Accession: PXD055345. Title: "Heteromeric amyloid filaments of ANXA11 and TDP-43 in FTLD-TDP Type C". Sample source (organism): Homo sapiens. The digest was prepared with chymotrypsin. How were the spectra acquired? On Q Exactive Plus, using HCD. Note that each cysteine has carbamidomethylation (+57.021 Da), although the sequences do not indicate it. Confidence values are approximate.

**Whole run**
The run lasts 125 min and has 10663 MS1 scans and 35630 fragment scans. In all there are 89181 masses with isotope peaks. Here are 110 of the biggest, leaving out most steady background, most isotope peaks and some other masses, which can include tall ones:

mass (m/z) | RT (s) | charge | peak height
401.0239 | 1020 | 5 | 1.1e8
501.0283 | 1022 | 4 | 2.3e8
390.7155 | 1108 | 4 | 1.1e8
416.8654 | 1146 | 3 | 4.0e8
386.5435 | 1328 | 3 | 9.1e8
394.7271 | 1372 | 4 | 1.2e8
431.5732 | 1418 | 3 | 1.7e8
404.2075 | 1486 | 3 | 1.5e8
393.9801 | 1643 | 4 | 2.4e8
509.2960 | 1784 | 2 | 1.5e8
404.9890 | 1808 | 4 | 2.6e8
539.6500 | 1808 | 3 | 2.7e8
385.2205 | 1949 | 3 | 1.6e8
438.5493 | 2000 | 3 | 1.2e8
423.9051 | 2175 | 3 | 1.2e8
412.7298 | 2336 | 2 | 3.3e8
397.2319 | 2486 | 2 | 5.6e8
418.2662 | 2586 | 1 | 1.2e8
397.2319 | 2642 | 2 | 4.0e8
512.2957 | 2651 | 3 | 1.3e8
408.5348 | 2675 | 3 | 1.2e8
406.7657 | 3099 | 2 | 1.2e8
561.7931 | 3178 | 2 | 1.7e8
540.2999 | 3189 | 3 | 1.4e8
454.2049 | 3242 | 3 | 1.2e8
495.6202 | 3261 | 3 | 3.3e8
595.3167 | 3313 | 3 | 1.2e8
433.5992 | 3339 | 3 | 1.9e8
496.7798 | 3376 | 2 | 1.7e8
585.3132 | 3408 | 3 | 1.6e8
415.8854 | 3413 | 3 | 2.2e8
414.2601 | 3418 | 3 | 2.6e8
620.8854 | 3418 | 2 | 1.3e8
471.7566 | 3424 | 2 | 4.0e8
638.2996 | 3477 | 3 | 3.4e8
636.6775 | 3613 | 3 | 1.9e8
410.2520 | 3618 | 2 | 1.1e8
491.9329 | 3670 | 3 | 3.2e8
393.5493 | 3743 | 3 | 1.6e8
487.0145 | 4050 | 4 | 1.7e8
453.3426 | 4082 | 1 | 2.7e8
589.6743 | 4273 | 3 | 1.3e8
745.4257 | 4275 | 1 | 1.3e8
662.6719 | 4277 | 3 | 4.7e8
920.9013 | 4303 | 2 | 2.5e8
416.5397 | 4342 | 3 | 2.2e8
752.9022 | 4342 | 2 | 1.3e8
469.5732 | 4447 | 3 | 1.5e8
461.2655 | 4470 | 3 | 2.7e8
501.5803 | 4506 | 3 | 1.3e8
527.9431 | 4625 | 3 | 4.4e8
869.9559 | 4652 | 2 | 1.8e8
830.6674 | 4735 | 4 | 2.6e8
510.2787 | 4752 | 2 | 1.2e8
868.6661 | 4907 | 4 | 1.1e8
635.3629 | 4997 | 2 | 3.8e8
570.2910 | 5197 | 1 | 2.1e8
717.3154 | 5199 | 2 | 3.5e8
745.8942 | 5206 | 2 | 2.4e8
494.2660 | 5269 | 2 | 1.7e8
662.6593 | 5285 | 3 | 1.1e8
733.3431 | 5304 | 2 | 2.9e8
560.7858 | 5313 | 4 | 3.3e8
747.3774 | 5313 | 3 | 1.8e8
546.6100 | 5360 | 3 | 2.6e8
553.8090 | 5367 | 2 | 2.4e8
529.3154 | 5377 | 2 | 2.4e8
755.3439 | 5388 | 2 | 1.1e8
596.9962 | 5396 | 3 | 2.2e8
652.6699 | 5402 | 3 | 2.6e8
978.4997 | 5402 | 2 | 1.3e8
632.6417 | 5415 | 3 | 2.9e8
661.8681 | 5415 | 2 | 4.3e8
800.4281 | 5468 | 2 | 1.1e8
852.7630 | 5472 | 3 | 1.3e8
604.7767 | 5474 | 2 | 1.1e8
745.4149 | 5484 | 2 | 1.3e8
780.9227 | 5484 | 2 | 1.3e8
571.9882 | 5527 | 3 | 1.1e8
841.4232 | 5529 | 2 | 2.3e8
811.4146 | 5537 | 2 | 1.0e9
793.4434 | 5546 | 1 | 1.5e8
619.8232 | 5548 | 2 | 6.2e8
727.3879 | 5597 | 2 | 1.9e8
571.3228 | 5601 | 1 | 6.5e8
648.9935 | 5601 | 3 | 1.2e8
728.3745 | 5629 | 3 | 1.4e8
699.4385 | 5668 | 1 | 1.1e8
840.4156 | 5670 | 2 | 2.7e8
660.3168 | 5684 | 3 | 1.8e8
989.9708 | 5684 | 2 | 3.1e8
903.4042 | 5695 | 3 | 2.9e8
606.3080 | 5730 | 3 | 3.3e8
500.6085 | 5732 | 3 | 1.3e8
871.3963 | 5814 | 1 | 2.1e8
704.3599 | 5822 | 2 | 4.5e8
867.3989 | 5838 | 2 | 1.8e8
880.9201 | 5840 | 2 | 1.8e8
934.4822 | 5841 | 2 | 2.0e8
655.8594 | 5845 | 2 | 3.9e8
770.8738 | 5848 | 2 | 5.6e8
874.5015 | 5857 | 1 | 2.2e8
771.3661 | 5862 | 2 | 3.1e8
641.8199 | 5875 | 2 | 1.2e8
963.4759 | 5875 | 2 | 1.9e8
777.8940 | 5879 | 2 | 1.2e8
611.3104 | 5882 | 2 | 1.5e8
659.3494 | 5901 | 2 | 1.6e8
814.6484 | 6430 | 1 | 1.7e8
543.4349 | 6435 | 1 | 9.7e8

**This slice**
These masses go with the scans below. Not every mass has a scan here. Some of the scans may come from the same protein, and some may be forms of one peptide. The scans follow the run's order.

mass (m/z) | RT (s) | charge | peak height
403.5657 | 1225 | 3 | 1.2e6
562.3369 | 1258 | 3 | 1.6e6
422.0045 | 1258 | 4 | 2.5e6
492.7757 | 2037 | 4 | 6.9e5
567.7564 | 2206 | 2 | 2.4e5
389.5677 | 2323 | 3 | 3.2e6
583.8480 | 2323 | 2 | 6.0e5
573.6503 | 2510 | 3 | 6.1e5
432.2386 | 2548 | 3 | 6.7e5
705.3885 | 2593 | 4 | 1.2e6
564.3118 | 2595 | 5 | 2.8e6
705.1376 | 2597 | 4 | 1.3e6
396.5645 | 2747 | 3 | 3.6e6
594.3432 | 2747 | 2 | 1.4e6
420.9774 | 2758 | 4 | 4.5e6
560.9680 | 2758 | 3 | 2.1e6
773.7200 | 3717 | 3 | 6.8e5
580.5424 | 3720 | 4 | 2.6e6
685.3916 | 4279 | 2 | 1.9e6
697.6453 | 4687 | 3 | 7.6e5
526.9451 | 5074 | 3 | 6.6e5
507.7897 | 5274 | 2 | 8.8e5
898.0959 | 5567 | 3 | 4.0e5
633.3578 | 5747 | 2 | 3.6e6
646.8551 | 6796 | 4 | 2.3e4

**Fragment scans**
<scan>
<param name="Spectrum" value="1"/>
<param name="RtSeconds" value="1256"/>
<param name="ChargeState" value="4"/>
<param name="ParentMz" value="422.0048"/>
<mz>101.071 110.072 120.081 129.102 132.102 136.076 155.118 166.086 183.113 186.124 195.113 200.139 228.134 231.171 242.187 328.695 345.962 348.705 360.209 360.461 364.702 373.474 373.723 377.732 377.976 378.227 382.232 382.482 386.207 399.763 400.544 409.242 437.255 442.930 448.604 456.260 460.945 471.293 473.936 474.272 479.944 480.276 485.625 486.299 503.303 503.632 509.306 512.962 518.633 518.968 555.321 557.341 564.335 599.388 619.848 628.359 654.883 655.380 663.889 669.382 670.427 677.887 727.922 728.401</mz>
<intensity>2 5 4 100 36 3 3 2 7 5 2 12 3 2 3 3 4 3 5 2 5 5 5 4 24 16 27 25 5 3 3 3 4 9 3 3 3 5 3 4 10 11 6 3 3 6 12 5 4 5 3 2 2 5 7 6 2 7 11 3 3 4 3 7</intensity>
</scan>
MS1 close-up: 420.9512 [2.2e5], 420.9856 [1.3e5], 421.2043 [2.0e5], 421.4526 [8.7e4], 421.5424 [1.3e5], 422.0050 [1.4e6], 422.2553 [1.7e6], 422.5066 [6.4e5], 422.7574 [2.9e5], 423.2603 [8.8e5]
Labelled peaks: 132.102 y1, 200.139 b2, 663.889 b13++, 442.930 b13+++, 183.113 b2-NH3, 655.380 b13-NH3++, 399.763 b8++, 670.427 b7, 727.922 b14++, 231.171 y2, 101.071 immonium Q, 557.341 b6, 654.883 b13-H2O++
Assignment: AKATGKLKPTSKDQVL
Certainty: 0.90
Source protein: Cytoskeleton-associated protein 5 (CKAP5, Q14008)

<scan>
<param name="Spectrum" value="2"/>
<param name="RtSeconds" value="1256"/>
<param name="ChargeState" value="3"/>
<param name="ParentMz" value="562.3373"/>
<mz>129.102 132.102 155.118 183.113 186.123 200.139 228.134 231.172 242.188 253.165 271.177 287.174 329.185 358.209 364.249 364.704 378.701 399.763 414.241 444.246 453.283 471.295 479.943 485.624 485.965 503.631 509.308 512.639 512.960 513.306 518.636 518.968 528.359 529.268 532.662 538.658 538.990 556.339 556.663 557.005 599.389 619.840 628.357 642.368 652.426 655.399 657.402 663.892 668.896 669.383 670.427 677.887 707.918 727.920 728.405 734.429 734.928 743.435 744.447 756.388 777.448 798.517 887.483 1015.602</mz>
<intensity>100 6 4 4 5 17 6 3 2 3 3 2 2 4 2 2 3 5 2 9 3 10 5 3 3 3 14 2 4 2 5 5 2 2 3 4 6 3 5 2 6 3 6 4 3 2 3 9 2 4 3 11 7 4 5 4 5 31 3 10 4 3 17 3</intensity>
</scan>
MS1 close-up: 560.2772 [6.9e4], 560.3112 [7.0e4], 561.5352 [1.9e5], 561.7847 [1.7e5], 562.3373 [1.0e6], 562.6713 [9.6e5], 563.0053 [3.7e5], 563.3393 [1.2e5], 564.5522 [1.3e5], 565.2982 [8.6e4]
The same neutral mass as scan 1, in a different charge state and at about the same time. Recurring here: that scan's b2, b7, b8++, b13++, b14++, y1 and y2.
Labelled peaks: 743.435 y14++, 887.483 y8, 200.139 b2, 663.892 b13++, 444.246 y8++, 707.918 y13++, 538.990 y15+++ iso1, 132.102 y1, 399.763 b8++, 556.663 p-NH3+++, 734.928 y14-NH3++, 538.658 y15+++, 727.920 b14++, 358.209 int KATG, 777.448 b15++, 734.429 y14-H2O++, 183.113 b2-NH3, 798.517 b8, 271.177 b3, 556.339 p-H2O+++, 670.427 b7, 253.165 b3-H2O, 231.172 y2, 287.174 int TGK
Assignment: AKATGKLKPTSKDQVL
Certainty: 0.99
Source protein: Cytoskeleton-associated protein 5 (CKAP5, Q14008)

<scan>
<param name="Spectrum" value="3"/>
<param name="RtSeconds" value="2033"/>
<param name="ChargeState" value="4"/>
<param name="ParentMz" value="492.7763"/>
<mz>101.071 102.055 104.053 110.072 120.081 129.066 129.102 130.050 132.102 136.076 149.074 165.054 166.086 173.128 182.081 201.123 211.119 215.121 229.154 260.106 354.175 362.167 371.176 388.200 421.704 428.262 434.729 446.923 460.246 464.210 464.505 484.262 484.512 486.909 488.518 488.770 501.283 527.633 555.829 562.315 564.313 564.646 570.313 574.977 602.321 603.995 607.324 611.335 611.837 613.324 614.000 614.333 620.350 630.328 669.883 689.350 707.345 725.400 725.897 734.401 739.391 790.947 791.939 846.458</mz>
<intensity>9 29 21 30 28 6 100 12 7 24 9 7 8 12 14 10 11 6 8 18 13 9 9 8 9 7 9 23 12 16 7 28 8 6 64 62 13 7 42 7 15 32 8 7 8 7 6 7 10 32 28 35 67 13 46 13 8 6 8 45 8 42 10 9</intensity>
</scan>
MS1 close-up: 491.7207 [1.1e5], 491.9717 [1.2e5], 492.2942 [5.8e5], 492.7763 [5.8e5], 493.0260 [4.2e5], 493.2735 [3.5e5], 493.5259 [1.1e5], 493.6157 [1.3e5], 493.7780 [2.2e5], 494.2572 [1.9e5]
Labelled peaks: 620.350 y10++, 488.518 p-NH3++++, 488.770 p-NH3++++ iso1, 669.883 y11++, 734.401 y12++, 790.947 y13++, 555.829 y9++, 614.333 y15+++ iso1, 102.055 immonium E, 614.000 y15+++, 484.262 b4-NH3, 446.923 y11+++, 104.053 immonium M, 260.106 int MQ, 630.328 b5, 501.283 b4, 611.837 y10-NH3++, 371.176 b3-NH3, 101.071 immonium Q, 846.458 y14-NH3++, 388.200 b3, 570.313 y14+++, 725.897 y12-NH3++, 229.154 y2, 527.633 y13+++, 132.102 y1, 725.400 y12-H2O++
Assignment: KMQLEVEKRGQQQRPL
Certainty: 0.99
Source protein: Myocardin-related transcription factor B (MRTFB, Q9ULH7)

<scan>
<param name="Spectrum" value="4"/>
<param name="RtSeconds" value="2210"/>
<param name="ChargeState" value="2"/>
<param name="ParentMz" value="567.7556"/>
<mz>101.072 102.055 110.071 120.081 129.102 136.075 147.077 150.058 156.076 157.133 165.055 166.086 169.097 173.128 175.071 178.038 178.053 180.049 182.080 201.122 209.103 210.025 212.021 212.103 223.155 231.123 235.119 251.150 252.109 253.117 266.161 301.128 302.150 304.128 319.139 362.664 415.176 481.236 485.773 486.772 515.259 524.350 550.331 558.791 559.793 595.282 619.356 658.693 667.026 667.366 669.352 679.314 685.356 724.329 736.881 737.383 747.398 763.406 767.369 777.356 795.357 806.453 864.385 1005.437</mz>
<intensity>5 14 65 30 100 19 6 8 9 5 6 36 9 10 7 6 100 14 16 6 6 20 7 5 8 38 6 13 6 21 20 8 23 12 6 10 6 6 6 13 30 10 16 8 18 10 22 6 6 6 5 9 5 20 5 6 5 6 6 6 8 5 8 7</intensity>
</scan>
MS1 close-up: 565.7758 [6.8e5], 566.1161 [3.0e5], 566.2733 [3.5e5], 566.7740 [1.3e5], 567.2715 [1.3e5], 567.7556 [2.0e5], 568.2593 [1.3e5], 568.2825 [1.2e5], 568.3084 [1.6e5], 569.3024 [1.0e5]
Labelled peaks: 110.071 immonium H, 166.086 y1, 120.081 immonium F, 253.117 y2, 724.329 b6, 102.055 immonium E, 251.150 b2, 595.282 b5, 362.664 b6++, 223.155 a2, 864.385 b8-H2O, 795.357 b7, 767.369 a7, 777.356 b7-H2O, 481.236 b4
Assignment: HLTENEASSF
Certainty: 0.99
Source protein: Cytoskeleton-associated protein 5 (CKAP5, Q14008)

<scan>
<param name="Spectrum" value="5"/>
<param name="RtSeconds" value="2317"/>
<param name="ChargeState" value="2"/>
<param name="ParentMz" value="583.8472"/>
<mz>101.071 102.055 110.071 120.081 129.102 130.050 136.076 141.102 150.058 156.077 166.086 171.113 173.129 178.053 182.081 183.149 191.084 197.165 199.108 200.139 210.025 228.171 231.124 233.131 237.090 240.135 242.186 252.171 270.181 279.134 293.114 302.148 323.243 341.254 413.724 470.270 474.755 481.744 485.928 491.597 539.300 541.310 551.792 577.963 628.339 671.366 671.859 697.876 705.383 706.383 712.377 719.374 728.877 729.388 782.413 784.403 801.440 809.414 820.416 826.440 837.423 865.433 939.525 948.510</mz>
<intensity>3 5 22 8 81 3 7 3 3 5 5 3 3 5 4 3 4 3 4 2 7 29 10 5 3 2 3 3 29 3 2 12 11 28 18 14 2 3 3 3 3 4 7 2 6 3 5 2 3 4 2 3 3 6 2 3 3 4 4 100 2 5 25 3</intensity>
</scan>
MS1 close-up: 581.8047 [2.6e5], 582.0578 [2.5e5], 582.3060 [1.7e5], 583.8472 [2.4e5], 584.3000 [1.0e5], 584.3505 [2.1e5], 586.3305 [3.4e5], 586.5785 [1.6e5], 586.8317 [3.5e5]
Labelled peaks: 826.440 y8, 270.181 b5++, 228.171 b2, 341.254 b3, 939.525 y9, 413.724 y8++, 470.270 y4, 323.243 b3-H2O, 628.339 y6, 729.388 y7, 102.055 y1-H2O, 199.108 y2-H2O, 541.310 y5, 809.414 y8-NH3, 242.186 int KL
Assignment: VKLPTSAPRPT
Certainty: 0.99
Source protein: Cytoskeleton-associated protein 5 (CKAP5, Q14008)

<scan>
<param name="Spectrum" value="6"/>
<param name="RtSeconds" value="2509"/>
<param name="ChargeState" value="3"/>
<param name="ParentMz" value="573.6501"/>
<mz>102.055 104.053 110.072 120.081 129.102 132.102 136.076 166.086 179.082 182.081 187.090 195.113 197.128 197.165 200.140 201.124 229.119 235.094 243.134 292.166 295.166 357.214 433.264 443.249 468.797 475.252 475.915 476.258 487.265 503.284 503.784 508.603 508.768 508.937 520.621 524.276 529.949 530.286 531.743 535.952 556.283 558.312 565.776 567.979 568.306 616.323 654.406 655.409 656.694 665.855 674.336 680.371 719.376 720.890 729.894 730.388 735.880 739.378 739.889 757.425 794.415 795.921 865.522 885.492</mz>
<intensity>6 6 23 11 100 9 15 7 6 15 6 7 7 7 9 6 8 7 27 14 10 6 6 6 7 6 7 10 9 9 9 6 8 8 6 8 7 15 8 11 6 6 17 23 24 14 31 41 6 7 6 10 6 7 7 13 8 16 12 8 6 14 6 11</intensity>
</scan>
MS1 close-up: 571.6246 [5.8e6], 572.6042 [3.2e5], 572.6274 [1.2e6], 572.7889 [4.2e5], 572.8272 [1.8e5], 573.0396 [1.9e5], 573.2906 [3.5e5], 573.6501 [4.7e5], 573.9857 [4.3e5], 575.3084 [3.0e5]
Labelled peaks: 243.134 y2-H2O, 567.979 p-NH3+++, 739.378 y12++, 795.921 y13++, 616.323 b10++, 730.388 y12-H2O++, 680.371 b11++, 132.102 y1, 720.890 b12-H2O++, 729.894 b12++, 794.415 b13++, 357.214 b3, 102.055 immonium E
Assignment: KLDKIKECSEKVEL
Certainty: 0.99
Source protein: Cytoskeleton-associated protein 5 (CKAP5, Q14008)

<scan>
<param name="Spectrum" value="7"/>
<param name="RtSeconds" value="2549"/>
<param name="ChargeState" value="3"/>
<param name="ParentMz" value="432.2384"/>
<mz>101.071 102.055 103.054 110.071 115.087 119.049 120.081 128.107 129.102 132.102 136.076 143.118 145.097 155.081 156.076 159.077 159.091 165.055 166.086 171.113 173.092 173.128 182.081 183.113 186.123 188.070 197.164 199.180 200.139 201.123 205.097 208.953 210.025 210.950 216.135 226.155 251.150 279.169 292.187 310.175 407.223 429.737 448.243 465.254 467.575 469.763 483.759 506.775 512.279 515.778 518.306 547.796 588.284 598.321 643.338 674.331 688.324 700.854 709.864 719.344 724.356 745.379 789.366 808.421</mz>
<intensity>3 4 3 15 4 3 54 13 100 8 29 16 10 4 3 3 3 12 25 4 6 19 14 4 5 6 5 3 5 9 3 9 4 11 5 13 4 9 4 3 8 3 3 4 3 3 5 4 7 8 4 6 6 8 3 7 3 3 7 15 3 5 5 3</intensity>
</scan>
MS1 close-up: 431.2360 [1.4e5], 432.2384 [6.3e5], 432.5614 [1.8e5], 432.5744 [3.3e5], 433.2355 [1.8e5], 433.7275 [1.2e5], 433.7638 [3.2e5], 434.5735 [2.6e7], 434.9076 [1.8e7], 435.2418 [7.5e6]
Labelled peaks: 120.081 immonium F, 166.086 y1, 173.128 a2, 201.123 b2, 279.169 y2, 598.321 y11++, 512.279 y9++, 547.796 y10++, 183.113 b2-H2O, 808.421 y7
Assignment: VTASKDNTAKLF
Certainty: 0.99
Source protein: Eukaryotic translation initiation factor 3 subunit I (EIF3I, Q13347)

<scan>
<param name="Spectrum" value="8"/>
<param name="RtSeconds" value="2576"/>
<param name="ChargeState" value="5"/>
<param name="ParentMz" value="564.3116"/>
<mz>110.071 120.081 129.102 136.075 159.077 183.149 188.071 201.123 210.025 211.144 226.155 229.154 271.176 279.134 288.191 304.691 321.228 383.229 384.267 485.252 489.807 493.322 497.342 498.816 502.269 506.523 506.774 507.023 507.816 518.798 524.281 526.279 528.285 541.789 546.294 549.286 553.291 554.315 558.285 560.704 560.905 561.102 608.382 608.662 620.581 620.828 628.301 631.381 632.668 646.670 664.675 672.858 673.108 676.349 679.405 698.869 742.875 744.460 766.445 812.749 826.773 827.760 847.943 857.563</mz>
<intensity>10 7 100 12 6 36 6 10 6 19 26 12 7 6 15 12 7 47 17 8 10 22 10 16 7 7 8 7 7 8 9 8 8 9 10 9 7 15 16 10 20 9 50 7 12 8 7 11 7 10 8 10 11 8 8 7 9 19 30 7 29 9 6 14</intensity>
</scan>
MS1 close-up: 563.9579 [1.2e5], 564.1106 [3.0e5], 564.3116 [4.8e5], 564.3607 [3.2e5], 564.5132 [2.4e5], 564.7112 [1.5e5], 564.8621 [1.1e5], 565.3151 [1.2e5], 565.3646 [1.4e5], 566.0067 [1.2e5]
Labelled peaks: 608.382 y6, 383.229 y4, 766.445 y8, 826.773 y26+++, 226.155 b2, 560.905 p-NH3^5 iso1, 211.144 y2-H2O, 554.315 b12++, 304.691 y6++, 229.154 y2, 646.670 b20+++, 560.704 p-NH3^5, 561.102 p-NH3^5 iso2, 679.405 y7, 518.798 b11++, 321.228 b3-H2O, 847.943 b18++
Assignment: KPLPGRTAASGAAGDKDTKDISAPKPGPL selected as M+1
Certainty: 0.90
Source protein: Cytoskeleton-associated protein 5 (CKAP5, Q14008)

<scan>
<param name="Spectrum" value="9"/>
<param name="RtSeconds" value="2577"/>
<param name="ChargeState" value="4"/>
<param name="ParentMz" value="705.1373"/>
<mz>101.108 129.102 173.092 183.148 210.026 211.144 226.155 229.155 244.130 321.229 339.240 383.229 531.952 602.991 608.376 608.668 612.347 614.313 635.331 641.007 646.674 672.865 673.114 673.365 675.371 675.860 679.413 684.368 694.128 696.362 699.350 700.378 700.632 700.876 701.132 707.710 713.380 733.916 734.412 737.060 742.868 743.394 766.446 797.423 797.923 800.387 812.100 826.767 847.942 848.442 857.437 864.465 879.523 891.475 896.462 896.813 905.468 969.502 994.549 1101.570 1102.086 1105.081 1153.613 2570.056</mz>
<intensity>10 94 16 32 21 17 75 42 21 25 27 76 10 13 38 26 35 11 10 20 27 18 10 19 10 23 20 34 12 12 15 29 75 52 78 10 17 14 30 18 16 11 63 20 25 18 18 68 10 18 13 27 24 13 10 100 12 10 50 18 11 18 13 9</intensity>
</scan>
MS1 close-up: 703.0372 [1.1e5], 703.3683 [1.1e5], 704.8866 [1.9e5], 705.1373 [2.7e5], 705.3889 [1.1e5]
Labelled peaks: 896.813 y28+++, 701.132 p-NH3++++ iso2, 383.229 y4, 226.155 b2, 700.632 p-NH3++++, 826.767 y26+++, 766.446 y8, 700.876 p-NH3++++ iso1, 994.549 y10, 229.155 y2, 608.376 y6, 612.347 y12++, 684.368 b21+++, 734.412 y14++ iso1, 700.378 p-H2O++++, 646.674 b20+++, 339.240 b3, 864.465 y27+++, 797.923 b17++ iso1, 321.229 b3-H2O, 879.523 y9, 675.860 b15++, 244.130 int DK, 797.423 b17++, 679.413 y7, 673.365 y28++++ iso2, 1105.081 b23++, 672.865 y28++++, 737.060 b23+++, 812.100 b25+++, 848.442 b18++ iso1, 713.380 b22+++, 211.144 y2-H2O, 173.092 int TA, 733.916 y14++, 1153.613 b24++, 847.942 b18++, 531.952 b17+++, 101.108 a1, 673.114 y28++++ iso1, 969.502 b20++
Assignment: KPLPGRTAASGAAGDKDTKDISAPKPGPL selected as M+1
Certainty: 0.99
Source protein: Cytoskeleton-associated protein 5 (CKAP5, Q14008)

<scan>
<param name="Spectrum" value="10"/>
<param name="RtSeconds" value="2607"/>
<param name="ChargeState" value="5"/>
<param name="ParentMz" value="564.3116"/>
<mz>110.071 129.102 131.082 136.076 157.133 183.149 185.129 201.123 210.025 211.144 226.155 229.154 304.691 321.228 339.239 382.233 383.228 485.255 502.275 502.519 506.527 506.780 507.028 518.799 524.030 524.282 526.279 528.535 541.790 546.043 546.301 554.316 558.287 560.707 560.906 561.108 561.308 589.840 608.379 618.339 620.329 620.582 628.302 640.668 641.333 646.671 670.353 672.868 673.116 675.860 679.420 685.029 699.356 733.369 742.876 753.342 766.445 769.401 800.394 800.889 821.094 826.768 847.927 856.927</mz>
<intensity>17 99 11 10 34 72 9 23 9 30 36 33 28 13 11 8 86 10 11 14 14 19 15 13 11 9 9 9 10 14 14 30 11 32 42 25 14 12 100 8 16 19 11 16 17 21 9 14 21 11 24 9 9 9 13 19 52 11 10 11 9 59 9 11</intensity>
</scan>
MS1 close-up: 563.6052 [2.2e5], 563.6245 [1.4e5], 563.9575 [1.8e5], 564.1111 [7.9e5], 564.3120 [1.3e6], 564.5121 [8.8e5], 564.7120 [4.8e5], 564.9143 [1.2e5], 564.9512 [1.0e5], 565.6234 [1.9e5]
Labelled peaks: 608.379 y6, 383.228 y4, 826.768 y26+++, 766.445 y8, 560.906 p-NH3^5 iso1, 226.155 b2, 229.154 y2, 560.707 p-NH3^5, 211.144 y2-H2O, 554.316 b12++, 304.691 y6++, 561.108 p-NH3^5 iso2, 201.123 int IS, 646.671 b20+++, 561.308 p-NH3^5 iso3, 321.228 b3-H2O, 518.799 b11++, 589.840 b13++, 675.860 b15++, 339.239 b3, 769.401 b24+++, 618.339 b14++
Assignment: KPLPGRTAASGAAGDKDTKDISAPKPGPL selected as M+1
Certainty: 0.99
Source protein: Cytoskeleton-associated protein 5 (CKAP5, Q14008)

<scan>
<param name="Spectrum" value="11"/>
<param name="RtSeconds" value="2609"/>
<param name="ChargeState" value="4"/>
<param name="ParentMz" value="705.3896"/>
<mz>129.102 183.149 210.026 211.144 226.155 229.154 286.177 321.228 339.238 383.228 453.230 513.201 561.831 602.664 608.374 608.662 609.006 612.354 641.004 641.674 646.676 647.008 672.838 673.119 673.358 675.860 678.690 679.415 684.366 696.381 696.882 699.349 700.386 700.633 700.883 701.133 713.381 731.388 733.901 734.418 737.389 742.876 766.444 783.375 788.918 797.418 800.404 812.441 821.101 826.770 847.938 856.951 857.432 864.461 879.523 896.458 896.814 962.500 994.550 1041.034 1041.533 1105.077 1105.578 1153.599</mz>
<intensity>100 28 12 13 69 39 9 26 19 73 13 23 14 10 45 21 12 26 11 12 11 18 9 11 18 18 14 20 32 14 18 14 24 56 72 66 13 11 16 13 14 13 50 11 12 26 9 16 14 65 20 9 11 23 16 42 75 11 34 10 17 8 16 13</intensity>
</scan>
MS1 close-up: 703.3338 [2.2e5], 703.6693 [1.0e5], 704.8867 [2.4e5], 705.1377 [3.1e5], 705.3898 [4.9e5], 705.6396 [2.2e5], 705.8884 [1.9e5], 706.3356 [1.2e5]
Labelled peaks: 896.814 y28+++, 383.228 y4, 700.883 p-NH3++++ iso1, 226.155 b2, 701.133 p-NH3++++ iso2, 826.770 y26+++, 700.633 p-NH3++++, 766.444 y8, 608.374 y6, 229.154 y2, 994.550 y10, 684.366 b21+++, 612.354 y12++, 797.418 b17++, 321.228 b3-H2O, 700.386 p-H2O++++, 864.461 y27+++, 679.415 y7, 847.938 b18++, 339.238 b3, 675.860 b15++, 647.008 b20+++ iso1, 733.901 y14++, 1105.578 b23++ iso1, 879.523 y9, 561.831 y11++, 1153.599 b24++, 713.381 b22+++, 211.144 y2-H2O, 788.918 b17-NH3++, 646.676 b20+++, 731.388 b16-NH3++, 286.177 y3, 1105.077 b23++
Assignment: KPLPGRTAASGAAGDKDTKDISAPKPGPL selected as M+2
Certainty: 0.99
Source protein: Cytoskeleton-associated protein 5 (CKAP5, Q14008)

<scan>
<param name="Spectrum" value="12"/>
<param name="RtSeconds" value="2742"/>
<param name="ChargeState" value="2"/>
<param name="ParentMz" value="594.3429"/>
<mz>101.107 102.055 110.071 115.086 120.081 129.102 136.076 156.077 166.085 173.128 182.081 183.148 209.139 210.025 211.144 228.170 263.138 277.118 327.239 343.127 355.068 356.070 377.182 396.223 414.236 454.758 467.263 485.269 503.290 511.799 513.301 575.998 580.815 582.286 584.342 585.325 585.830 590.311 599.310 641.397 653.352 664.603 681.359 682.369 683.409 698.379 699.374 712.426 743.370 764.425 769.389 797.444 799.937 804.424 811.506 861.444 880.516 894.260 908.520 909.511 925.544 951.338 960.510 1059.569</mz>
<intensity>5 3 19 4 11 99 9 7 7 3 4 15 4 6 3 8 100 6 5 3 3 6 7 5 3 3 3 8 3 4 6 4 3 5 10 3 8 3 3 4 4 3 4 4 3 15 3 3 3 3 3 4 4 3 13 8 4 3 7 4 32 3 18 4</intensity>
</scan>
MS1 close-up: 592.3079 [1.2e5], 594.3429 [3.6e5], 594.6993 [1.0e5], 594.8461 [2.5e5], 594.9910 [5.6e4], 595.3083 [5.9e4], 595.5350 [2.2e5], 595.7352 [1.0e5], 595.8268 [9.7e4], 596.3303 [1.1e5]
Labelled peaks: 263.138 y2, 925.544 b9, 960.510 y9, 811.506 b8, 120.081 immonium F, 228.170 b2, 861.444 y8, 585.830 p-NH3++, 908.520 b9-NH3, 166.085 y1, 377.182 y3, 513.301 b5, 101.107 a1, 327.239 b3, 641.397 b6, 511.799 b10++, 1059.569 y10, 503.290 b10-NH3++, 712.426 b7, 454.758 b9-NH3++, 414.236 int VGEK, 804.424 y7, 102.055 immonium E, 211.144 b2-NH3
Assignment: KVVGEKAVNPF
Certainty: 0.99
Source protein: Cytoskeleton-associated protein 5 (CKAP5, Q14008)

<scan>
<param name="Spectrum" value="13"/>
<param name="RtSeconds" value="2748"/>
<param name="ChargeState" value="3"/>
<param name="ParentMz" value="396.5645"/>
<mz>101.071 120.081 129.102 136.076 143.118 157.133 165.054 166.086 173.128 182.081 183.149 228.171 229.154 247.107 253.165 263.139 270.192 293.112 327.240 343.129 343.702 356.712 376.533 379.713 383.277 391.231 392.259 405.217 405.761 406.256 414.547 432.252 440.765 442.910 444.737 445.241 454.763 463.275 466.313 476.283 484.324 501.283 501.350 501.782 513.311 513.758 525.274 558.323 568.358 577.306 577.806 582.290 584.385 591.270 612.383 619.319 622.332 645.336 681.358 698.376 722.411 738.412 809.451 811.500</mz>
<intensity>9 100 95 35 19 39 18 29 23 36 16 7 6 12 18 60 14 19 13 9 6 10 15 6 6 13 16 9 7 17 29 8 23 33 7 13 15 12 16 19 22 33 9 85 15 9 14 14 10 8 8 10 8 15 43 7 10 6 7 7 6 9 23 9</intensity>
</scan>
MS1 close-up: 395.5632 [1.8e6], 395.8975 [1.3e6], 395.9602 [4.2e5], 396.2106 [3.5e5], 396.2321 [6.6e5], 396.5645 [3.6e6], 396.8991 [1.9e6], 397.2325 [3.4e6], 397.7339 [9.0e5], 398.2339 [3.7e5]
Same neutral mass as scan 12, at another charge and at about the same time. Shared peaks include that scan's b2, b3, b8, y1 and y2.
Labelled peaks: 120.081 immonium F, 263.139 y2, 166.086 y1, 406.256 b8++, 454.763 b9-NH3++, 327.240 b3, 463.275 b9++, 811.500 b8, 228.171 b2
Assignment: KVVGEKAVNPF
Certainty: 0.99
Source protein: Cytoskeleton-associated protein 5 (CKAP5, Q14008)

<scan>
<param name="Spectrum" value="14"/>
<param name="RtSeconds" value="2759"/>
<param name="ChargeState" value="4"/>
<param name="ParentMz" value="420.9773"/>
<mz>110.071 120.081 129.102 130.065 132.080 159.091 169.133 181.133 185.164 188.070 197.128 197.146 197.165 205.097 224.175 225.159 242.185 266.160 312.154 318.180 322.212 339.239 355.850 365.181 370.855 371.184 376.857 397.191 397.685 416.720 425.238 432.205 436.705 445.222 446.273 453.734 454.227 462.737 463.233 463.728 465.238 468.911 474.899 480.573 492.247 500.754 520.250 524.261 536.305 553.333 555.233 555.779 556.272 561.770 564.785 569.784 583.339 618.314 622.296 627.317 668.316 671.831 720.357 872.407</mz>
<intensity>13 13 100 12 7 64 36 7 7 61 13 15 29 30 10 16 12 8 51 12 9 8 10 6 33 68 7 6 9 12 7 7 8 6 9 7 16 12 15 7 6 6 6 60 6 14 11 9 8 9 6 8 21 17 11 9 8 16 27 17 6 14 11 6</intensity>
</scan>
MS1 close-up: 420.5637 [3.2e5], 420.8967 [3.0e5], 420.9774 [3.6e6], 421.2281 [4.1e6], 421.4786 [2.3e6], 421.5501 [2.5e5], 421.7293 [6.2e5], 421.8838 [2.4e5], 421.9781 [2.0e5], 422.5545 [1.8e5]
Labelled peaks: 159.091 immonium W, 480.573 y11+++, 312.154 int PVD, 205.097 y1, 622.296 y9++, 556.272 y8-NH3++, 618.314 b10++, 225.159 b2-NH3, 671.831 y10++, 500.754 y7++, 110.071 immonium H, 416.720 p-NH3++++, 242.185 b2, 318.180 y2, 720.357 y11++, 564.785 y8++, 224.175 b2-H2O, 446.273 y3, 553.333 b5, 322.212 b3-NH3, 555.779 y8-H2O++, 339.239 b3, 536.305 b5-NH3, 436.705 y6++, 583.339 y4, 376.857 y8+++, 425.238 int LPVD, 555.233 int KCEH, 872.407 y6
Assignment: KLPVDQKCEHKLW
Certainty: 0.99
Source protein: Cytoskeleton-associated protein 5 (CKAP5, Q14008)

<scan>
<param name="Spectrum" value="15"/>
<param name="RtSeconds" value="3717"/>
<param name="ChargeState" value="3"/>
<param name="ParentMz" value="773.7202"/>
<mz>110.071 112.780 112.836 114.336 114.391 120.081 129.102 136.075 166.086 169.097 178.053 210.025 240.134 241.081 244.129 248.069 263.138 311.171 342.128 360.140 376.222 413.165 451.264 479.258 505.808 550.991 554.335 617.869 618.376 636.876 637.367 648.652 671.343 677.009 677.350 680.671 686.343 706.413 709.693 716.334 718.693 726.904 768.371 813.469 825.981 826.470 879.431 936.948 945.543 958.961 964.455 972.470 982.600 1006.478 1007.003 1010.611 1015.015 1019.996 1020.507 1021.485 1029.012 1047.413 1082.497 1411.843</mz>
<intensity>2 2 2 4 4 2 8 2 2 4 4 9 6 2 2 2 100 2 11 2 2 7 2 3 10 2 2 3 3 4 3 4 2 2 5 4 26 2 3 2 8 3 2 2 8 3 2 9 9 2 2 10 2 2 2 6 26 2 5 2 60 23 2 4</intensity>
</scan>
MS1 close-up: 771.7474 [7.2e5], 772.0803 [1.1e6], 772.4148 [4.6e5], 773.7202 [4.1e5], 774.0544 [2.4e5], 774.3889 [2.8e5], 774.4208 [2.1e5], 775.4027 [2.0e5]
Labelled peaks: 263.138 y2, 1029.012 b18++, 1047.413 b9, 972.470 b17++, 936.948 b16++, 1020.507 b18-NH3++, 636.876 y11++, 120.081 immonium F, 1019.996 b18-H2O++, 376.222 y3, 248.069 b2, 879.431 b15++, 166.086 y1
Assignment: SCLEDRNGDVRKKAQDALPF
Certainty: 0.90
Source protein: Cytoskeleton-associated protein 5 (CKAP5, Q14008)

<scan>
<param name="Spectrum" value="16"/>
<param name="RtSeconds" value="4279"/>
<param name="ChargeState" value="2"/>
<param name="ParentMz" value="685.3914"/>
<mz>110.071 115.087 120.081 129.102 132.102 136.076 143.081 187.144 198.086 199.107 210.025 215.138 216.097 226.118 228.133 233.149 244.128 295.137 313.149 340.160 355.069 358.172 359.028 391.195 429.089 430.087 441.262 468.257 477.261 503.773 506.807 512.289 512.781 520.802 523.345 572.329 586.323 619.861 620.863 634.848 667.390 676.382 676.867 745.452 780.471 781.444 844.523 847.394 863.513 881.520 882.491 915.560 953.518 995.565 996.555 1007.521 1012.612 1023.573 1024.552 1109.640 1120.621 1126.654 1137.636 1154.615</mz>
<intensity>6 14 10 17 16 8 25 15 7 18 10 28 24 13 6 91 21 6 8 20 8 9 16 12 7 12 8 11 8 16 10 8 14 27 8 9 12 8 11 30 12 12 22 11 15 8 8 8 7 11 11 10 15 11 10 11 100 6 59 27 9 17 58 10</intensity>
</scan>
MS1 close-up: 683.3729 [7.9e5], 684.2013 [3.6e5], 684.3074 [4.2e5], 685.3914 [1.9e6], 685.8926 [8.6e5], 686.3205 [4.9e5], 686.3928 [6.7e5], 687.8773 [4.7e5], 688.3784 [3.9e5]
Labelled peaks: 1012.612 y10, 233.149 y2, 1024.552 b11, 1137.636 b12, 215.138 y2-H2O, 1109.640 a12, 143.081 b2, 216.097 int TN, 244.128 b3, 340.160 b4-H2O, 1126.654 y11, 132.102 y1, 503.773 b11-H2O++, 953.518 b10, 512.781 b11++, 115.087 a2, 226.118 b3-H2O, 676.382 p-H2O++, 468.257 b10-H2O++, 745.452 y7, 1007.521 b11-NH3, 915.560 y9, 996.555 a11, 506.807 y10++, 358.172 b4, 844.523 y8, 477.261 b10++, 313.149 int TNP, 198.086 int TN-H2O, 295.137 int TNP-H2O
Assignment: AATNPAVRTAAITL
Certainty: 0.99
Source protein: Cytoskeleton-associated protein 5 (CKAP5, Q14008)

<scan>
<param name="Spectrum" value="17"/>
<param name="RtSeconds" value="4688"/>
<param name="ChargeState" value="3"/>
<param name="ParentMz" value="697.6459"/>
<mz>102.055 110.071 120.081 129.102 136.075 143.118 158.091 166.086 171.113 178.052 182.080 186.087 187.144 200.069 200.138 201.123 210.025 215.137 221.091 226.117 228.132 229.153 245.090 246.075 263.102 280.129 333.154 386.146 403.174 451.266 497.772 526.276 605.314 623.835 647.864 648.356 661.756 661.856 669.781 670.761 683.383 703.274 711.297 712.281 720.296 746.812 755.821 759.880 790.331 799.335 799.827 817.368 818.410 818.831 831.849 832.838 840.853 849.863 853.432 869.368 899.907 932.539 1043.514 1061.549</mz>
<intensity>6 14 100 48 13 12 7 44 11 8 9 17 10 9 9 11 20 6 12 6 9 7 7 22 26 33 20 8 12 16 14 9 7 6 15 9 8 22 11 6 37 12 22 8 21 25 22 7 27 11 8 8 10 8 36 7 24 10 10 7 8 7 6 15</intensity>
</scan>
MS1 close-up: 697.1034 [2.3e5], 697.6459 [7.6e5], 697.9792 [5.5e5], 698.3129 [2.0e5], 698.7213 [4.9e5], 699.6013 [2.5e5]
Labelled peaks: 120.081 immonium F, 166.086 y1, 280.129 y2, 790.331 b15-H2O++, 263.102 y2-NH3, 746.812 b14-H2O++, 840.853 b16-H2O++, 711.297 b13-H2O++, 755.821 b14++, 720.296 b13++, 110.071 immonium H, 143.118 a2, 799.335 b15++, 171.113 b2, 669.781 b12++, 849.863 b16++, 187.144 int TI-CO, 200.138 int IN-CO, 228.132 int IN, 869.368 b8, 215.137 int TI
Assignment: AVSPHFDDMHSNTASTINF
Certainty: 0.99
Source protein: Cytoskeleton-associated protein 5 (CKAP5, Q14008)

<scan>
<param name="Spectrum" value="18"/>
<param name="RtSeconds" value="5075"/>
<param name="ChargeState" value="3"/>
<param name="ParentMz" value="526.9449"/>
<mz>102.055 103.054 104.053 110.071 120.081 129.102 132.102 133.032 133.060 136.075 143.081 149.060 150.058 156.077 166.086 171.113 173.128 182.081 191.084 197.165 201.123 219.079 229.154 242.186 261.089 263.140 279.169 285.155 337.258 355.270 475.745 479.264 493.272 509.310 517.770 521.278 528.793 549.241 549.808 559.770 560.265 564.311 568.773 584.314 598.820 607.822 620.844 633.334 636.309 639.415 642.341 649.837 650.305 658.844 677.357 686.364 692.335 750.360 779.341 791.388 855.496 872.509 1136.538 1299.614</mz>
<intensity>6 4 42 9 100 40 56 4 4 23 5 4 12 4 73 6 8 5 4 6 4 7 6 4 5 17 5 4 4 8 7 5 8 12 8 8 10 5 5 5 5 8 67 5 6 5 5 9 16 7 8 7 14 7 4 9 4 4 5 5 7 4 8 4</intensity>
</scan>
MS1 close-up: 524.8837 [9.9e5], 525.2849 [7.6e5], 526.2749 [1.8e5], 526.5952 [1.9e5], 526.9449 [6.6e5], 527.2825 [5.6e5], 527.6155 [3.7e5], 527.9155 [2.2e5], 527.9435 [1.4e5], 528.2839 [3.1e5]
Labelled peaks: 132.102 y1, 104.053 immonium M, 263.140 y2, 509.310 b5-NH3, 521.278 p-NH3+++, 355.270 b3, 855.496 b8, 658.844 b12++, 639.415 b6, 649.837 b12-H2O++, 102.055 immonium E, 549.808 b10++, 285.155 int IGN, 337.258 b3-H2O, 242.186 b2
Assignment: KLIGNLSEKDMSML
Certainty: 0.99
Source protein: Cytoskeleton-associated protein 5 (CKAP5, Q14008)

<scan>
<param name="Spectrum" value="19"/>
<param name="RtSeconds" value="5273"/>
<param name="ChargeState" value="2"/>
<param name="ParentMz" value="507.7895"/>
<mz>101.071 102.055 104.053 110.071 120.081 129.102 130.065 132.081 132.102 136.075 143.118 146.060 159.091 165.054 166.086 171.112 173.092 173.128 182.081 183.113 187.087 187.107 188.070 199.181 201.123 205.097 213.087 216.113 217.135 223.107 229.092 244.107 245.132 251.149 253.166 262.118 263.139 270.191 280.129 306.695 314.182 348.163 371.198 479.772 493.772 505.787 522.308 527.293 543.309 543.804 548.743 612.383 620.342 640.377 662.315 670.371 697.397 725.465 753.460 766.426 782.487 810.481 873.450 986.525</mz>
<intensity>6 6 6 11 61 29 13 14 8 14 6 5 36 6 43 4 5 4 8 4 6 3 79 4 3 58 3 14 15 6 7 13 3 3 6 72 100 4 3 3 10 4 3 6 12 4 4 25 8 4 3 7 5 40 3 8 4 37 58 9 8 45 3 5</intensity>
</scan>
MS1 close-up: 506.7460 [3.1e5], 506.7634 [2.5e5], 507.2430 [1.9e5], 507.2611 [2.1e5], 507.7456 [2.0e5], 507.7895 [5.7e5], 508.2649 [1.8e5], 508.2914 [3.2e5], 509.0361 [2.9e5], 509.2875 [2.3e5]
Labelled peaks: 262.118 y2, 753.460 b6, 205.097 y1, 810.481 b7, 640.377 b5, 725.465 a6, 159.091 immonium W, 527.293 b4, 244.107 y2-H2O, 782.487 a7, 612.383 a5, 102.055 immonium E, 253.166 b2-NH3, 101.071 immonium Q, 187.087 y1-H2O, 270.191 b2
Assignment: LRQELLGW
Certainty: 0.99
Source protein: Cytoskeleton-associated protein 5 (CKAP5, Q14008)

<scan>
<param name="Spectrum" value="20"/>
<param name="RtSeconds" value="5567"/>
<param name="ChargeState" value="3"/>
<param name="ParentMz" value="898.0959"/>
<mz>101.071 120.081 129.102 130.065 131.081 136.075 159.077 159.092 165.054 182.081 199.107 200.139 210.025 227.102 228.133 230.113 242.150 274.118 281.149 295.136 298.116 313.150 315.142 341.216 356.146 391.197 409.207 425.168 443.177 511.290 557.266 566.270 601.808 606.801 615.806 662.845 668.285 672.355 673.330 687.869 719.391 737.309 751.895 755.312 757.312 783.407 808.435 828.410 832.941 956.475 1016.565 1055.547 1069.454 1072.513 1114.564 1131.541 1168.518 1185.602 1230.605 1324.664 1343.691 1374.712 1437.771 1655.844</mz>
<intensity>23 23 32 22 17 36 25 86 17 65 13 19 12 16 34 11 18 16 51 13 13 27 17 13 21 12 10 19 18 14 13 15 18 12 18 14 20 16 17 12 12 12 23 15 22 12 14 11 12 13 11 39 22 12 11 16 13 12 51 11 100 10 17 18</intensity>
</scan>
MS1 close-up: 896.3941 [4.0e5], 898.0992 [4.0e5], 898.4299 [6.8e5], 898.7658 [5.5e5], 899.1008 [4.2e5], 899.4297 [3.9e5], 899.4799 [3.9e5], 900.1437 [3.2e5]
Labelled peaks: 1343.691 b15, 159.092 immonium W, 182.081 y1, 1230.605 b14, 281.149 y2, 136.075 immonium Y, 228.133 int QV, 313.150 int PTN, 159.077 b2, 101.071 immonium Q, 757.312 int PEESWQ, 356.146 int PEE, 668.285 int PTNPEE, 200.139 int QV-CO, 615.806 b14++, 443.177 int PEES, 1655.844 b18, 315.142 int WQ, 131.081 a2, 672.355 b15++, 1131.541 b13, 227.102 int PE, 274.118 int SW, 566.270 b13++, 557.266 b13-H2O++, 199.107 int PT, 606.801 b14-H2O++, 391.197 y3-H2O, 230.113 b3, 409.207 y3
Assignment: SAAGGGTLDRSTGVLPTNPEESWQVY
Certainty: 0.90
Source protein: Noelin (OLFM1, Q99784)

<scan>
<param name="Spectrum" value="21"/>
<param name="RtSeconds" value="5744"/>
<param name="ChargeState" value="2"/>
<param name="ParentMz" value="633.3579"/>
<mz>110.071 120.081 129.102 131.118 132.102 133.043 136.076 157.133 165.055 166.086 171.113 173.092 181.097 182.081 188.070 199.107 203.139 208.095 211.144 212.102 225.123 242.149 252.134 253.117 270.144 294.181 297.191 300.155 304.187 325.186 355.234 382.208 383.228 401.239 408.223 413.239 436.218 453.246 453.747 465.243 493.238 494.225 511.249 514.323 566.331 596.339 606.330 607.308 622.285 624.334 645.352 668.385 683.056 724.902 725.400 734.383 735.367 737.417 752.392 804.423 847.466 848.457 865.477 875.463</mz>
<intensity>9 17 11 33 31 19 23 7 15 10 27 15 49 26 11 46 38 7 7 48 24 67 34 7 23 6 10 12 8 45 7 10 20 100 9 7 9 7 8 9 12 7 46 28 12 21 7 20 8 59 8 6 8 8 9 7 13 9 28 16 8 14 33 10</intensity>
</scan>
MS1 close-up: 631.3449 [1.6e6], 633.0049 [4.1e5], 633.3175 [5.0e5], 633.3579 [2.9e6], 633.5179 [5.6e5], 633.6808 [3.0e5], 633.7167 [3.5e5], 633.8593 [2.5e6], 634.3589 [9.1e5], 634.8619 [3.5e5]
Labelled peaks: 401.239 y4, 242.149 b2, 624.334 int PNIGEL, 511.249 int PNIGE, 325.186 int PNI, 203.139 y2, 252.134 int PTA-H2O, 865.477 b8, 132.102 y1, 752.392 b7, 514.323 y5, 225.123 b2-NH3, 270.144 int PTA, 383.228 y4-H2O, 848.457 b8-NH3, 735.367 b7-NH3, 566.331 b5, 300.155 int IGE, 382.208 int PNIG, 436.218 b4-NH3, 847.466 b8-H2O, 304.187 y3, 606.330 b6-NH3, 413.239 int IGEL, 453.246 b4, 734.383 b7-H2O
Assignment: IQPNIGELPTAL
Certainty: 0.99
Source protein: Cytoskeleton-associated protein 5 (CKAP5, Q14008)

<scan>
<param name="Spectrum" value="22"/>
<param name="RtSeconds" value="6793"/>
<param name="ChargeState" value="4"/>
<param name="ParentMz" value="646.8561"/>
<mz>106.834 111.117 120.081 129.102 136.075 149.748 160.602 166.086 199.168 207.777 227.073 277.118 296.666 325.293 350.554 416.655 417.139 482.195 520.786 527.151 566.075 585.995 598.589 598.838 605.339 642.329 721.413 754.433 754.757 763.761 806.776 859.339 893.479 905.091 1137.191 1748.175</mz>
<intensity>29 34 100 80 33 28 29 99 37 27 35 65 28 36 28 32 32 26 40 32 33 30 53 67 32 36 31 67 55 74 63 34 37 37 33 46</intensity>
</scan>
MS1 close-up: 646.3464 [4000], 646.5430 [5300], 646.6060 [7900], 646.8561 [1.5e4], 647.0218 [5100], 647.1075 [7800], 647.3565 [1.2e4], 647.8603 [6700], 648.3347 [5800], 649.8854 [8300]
Labelled peaks: nothing assigned
Assignment: unidentified

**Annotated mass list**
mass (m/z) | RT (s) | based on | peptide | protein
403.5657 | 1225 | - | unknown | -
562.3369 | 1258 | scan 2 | AKATGKLKPTSKDQVL | CKAP5
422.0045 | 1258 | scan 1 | AKATGKLKPTSKDQVL | CKAP5
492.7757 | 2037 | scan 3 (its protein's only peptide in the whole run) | KMQLEVEKRGQQQRPL | MRTFB (rests on one peptide)
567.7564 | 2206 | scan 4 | HLTENEASSF | CKAP5
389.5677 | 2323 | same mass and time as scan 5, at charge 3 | VKLPTSAPRPT | CKAP5
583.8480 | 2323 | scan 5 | VKLPTSAPRPT | CKAP5
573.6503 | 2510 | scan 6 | KLDKIKECSEKVEL | CKAP5
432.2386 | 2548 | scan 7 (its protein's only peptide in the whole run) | VTASKDNTAKLF | EIF3I (rests on one peptide)
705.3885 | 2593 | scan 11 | KPLPGRTAASGAAGDKDTKDISAPKPGPL selected as M+2 | CKAP5
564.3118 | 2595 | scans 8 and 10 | KPLPGRTAASGAAGDKDTKDISAPKPGPL selected as M+1 | CKAP5
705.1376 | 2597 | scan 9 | KPLPGRTAASGAAGDKDTKDISAPKPGPL selected as M+1 | CKAP5
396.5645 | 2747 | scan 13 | KVVGEKAVNPF | CKAP5
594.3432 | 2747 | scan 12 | KVVGEKAVNPF | CKAP5
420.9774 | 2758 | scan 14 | KLPVDQKCEHKLW | CKAP5
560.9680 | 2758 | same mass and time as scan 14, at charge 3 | KLPVDQKCEHKLW | CKAP5
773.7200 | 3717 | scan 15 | SCLEDRNGDVRKKAQDALPF | CKAP5
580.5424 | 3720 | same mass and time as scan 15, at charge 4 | SCLEDRNGDVRKKAQDALPF | CKAP5
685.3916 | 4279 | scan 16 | AATNPAVRTAAITL | CKAP5
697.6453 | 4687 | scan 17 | AVSPHFDDMHSNTASTINF | CKAP5
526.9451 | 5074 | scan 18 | KLIGNLSEKDMSML | CKAP5
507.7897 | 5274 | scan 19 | LRQELLGW | CKAP5
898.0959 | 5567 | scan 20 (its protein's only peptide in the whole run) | SAAGGGTLDRSTGVLPTNPEESWQVY | OLFM1 (rests on one peptide)
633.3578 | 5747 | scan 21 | IQPNIGELPTAL | CKAP5
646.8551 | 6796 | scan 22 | unknown | -

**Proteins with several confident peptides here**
- Scans 1, 2, 4, 5, 6, 8, 9, 10, 11, 12, 13, 14, 15, 16, 17, 18, 19 and 21: 13 peptides of Cytoskeleton-associated protein 5 (CKAP5, Q14008). These scans cover residues 9-21, 219-229, 468-478, 486-499, 515-543, 765-778, 894-905, 994-1001, 1025-1044, 1055-1070, 1281-1290, 1403-1416 and 1526-1544 of its 2032 residues.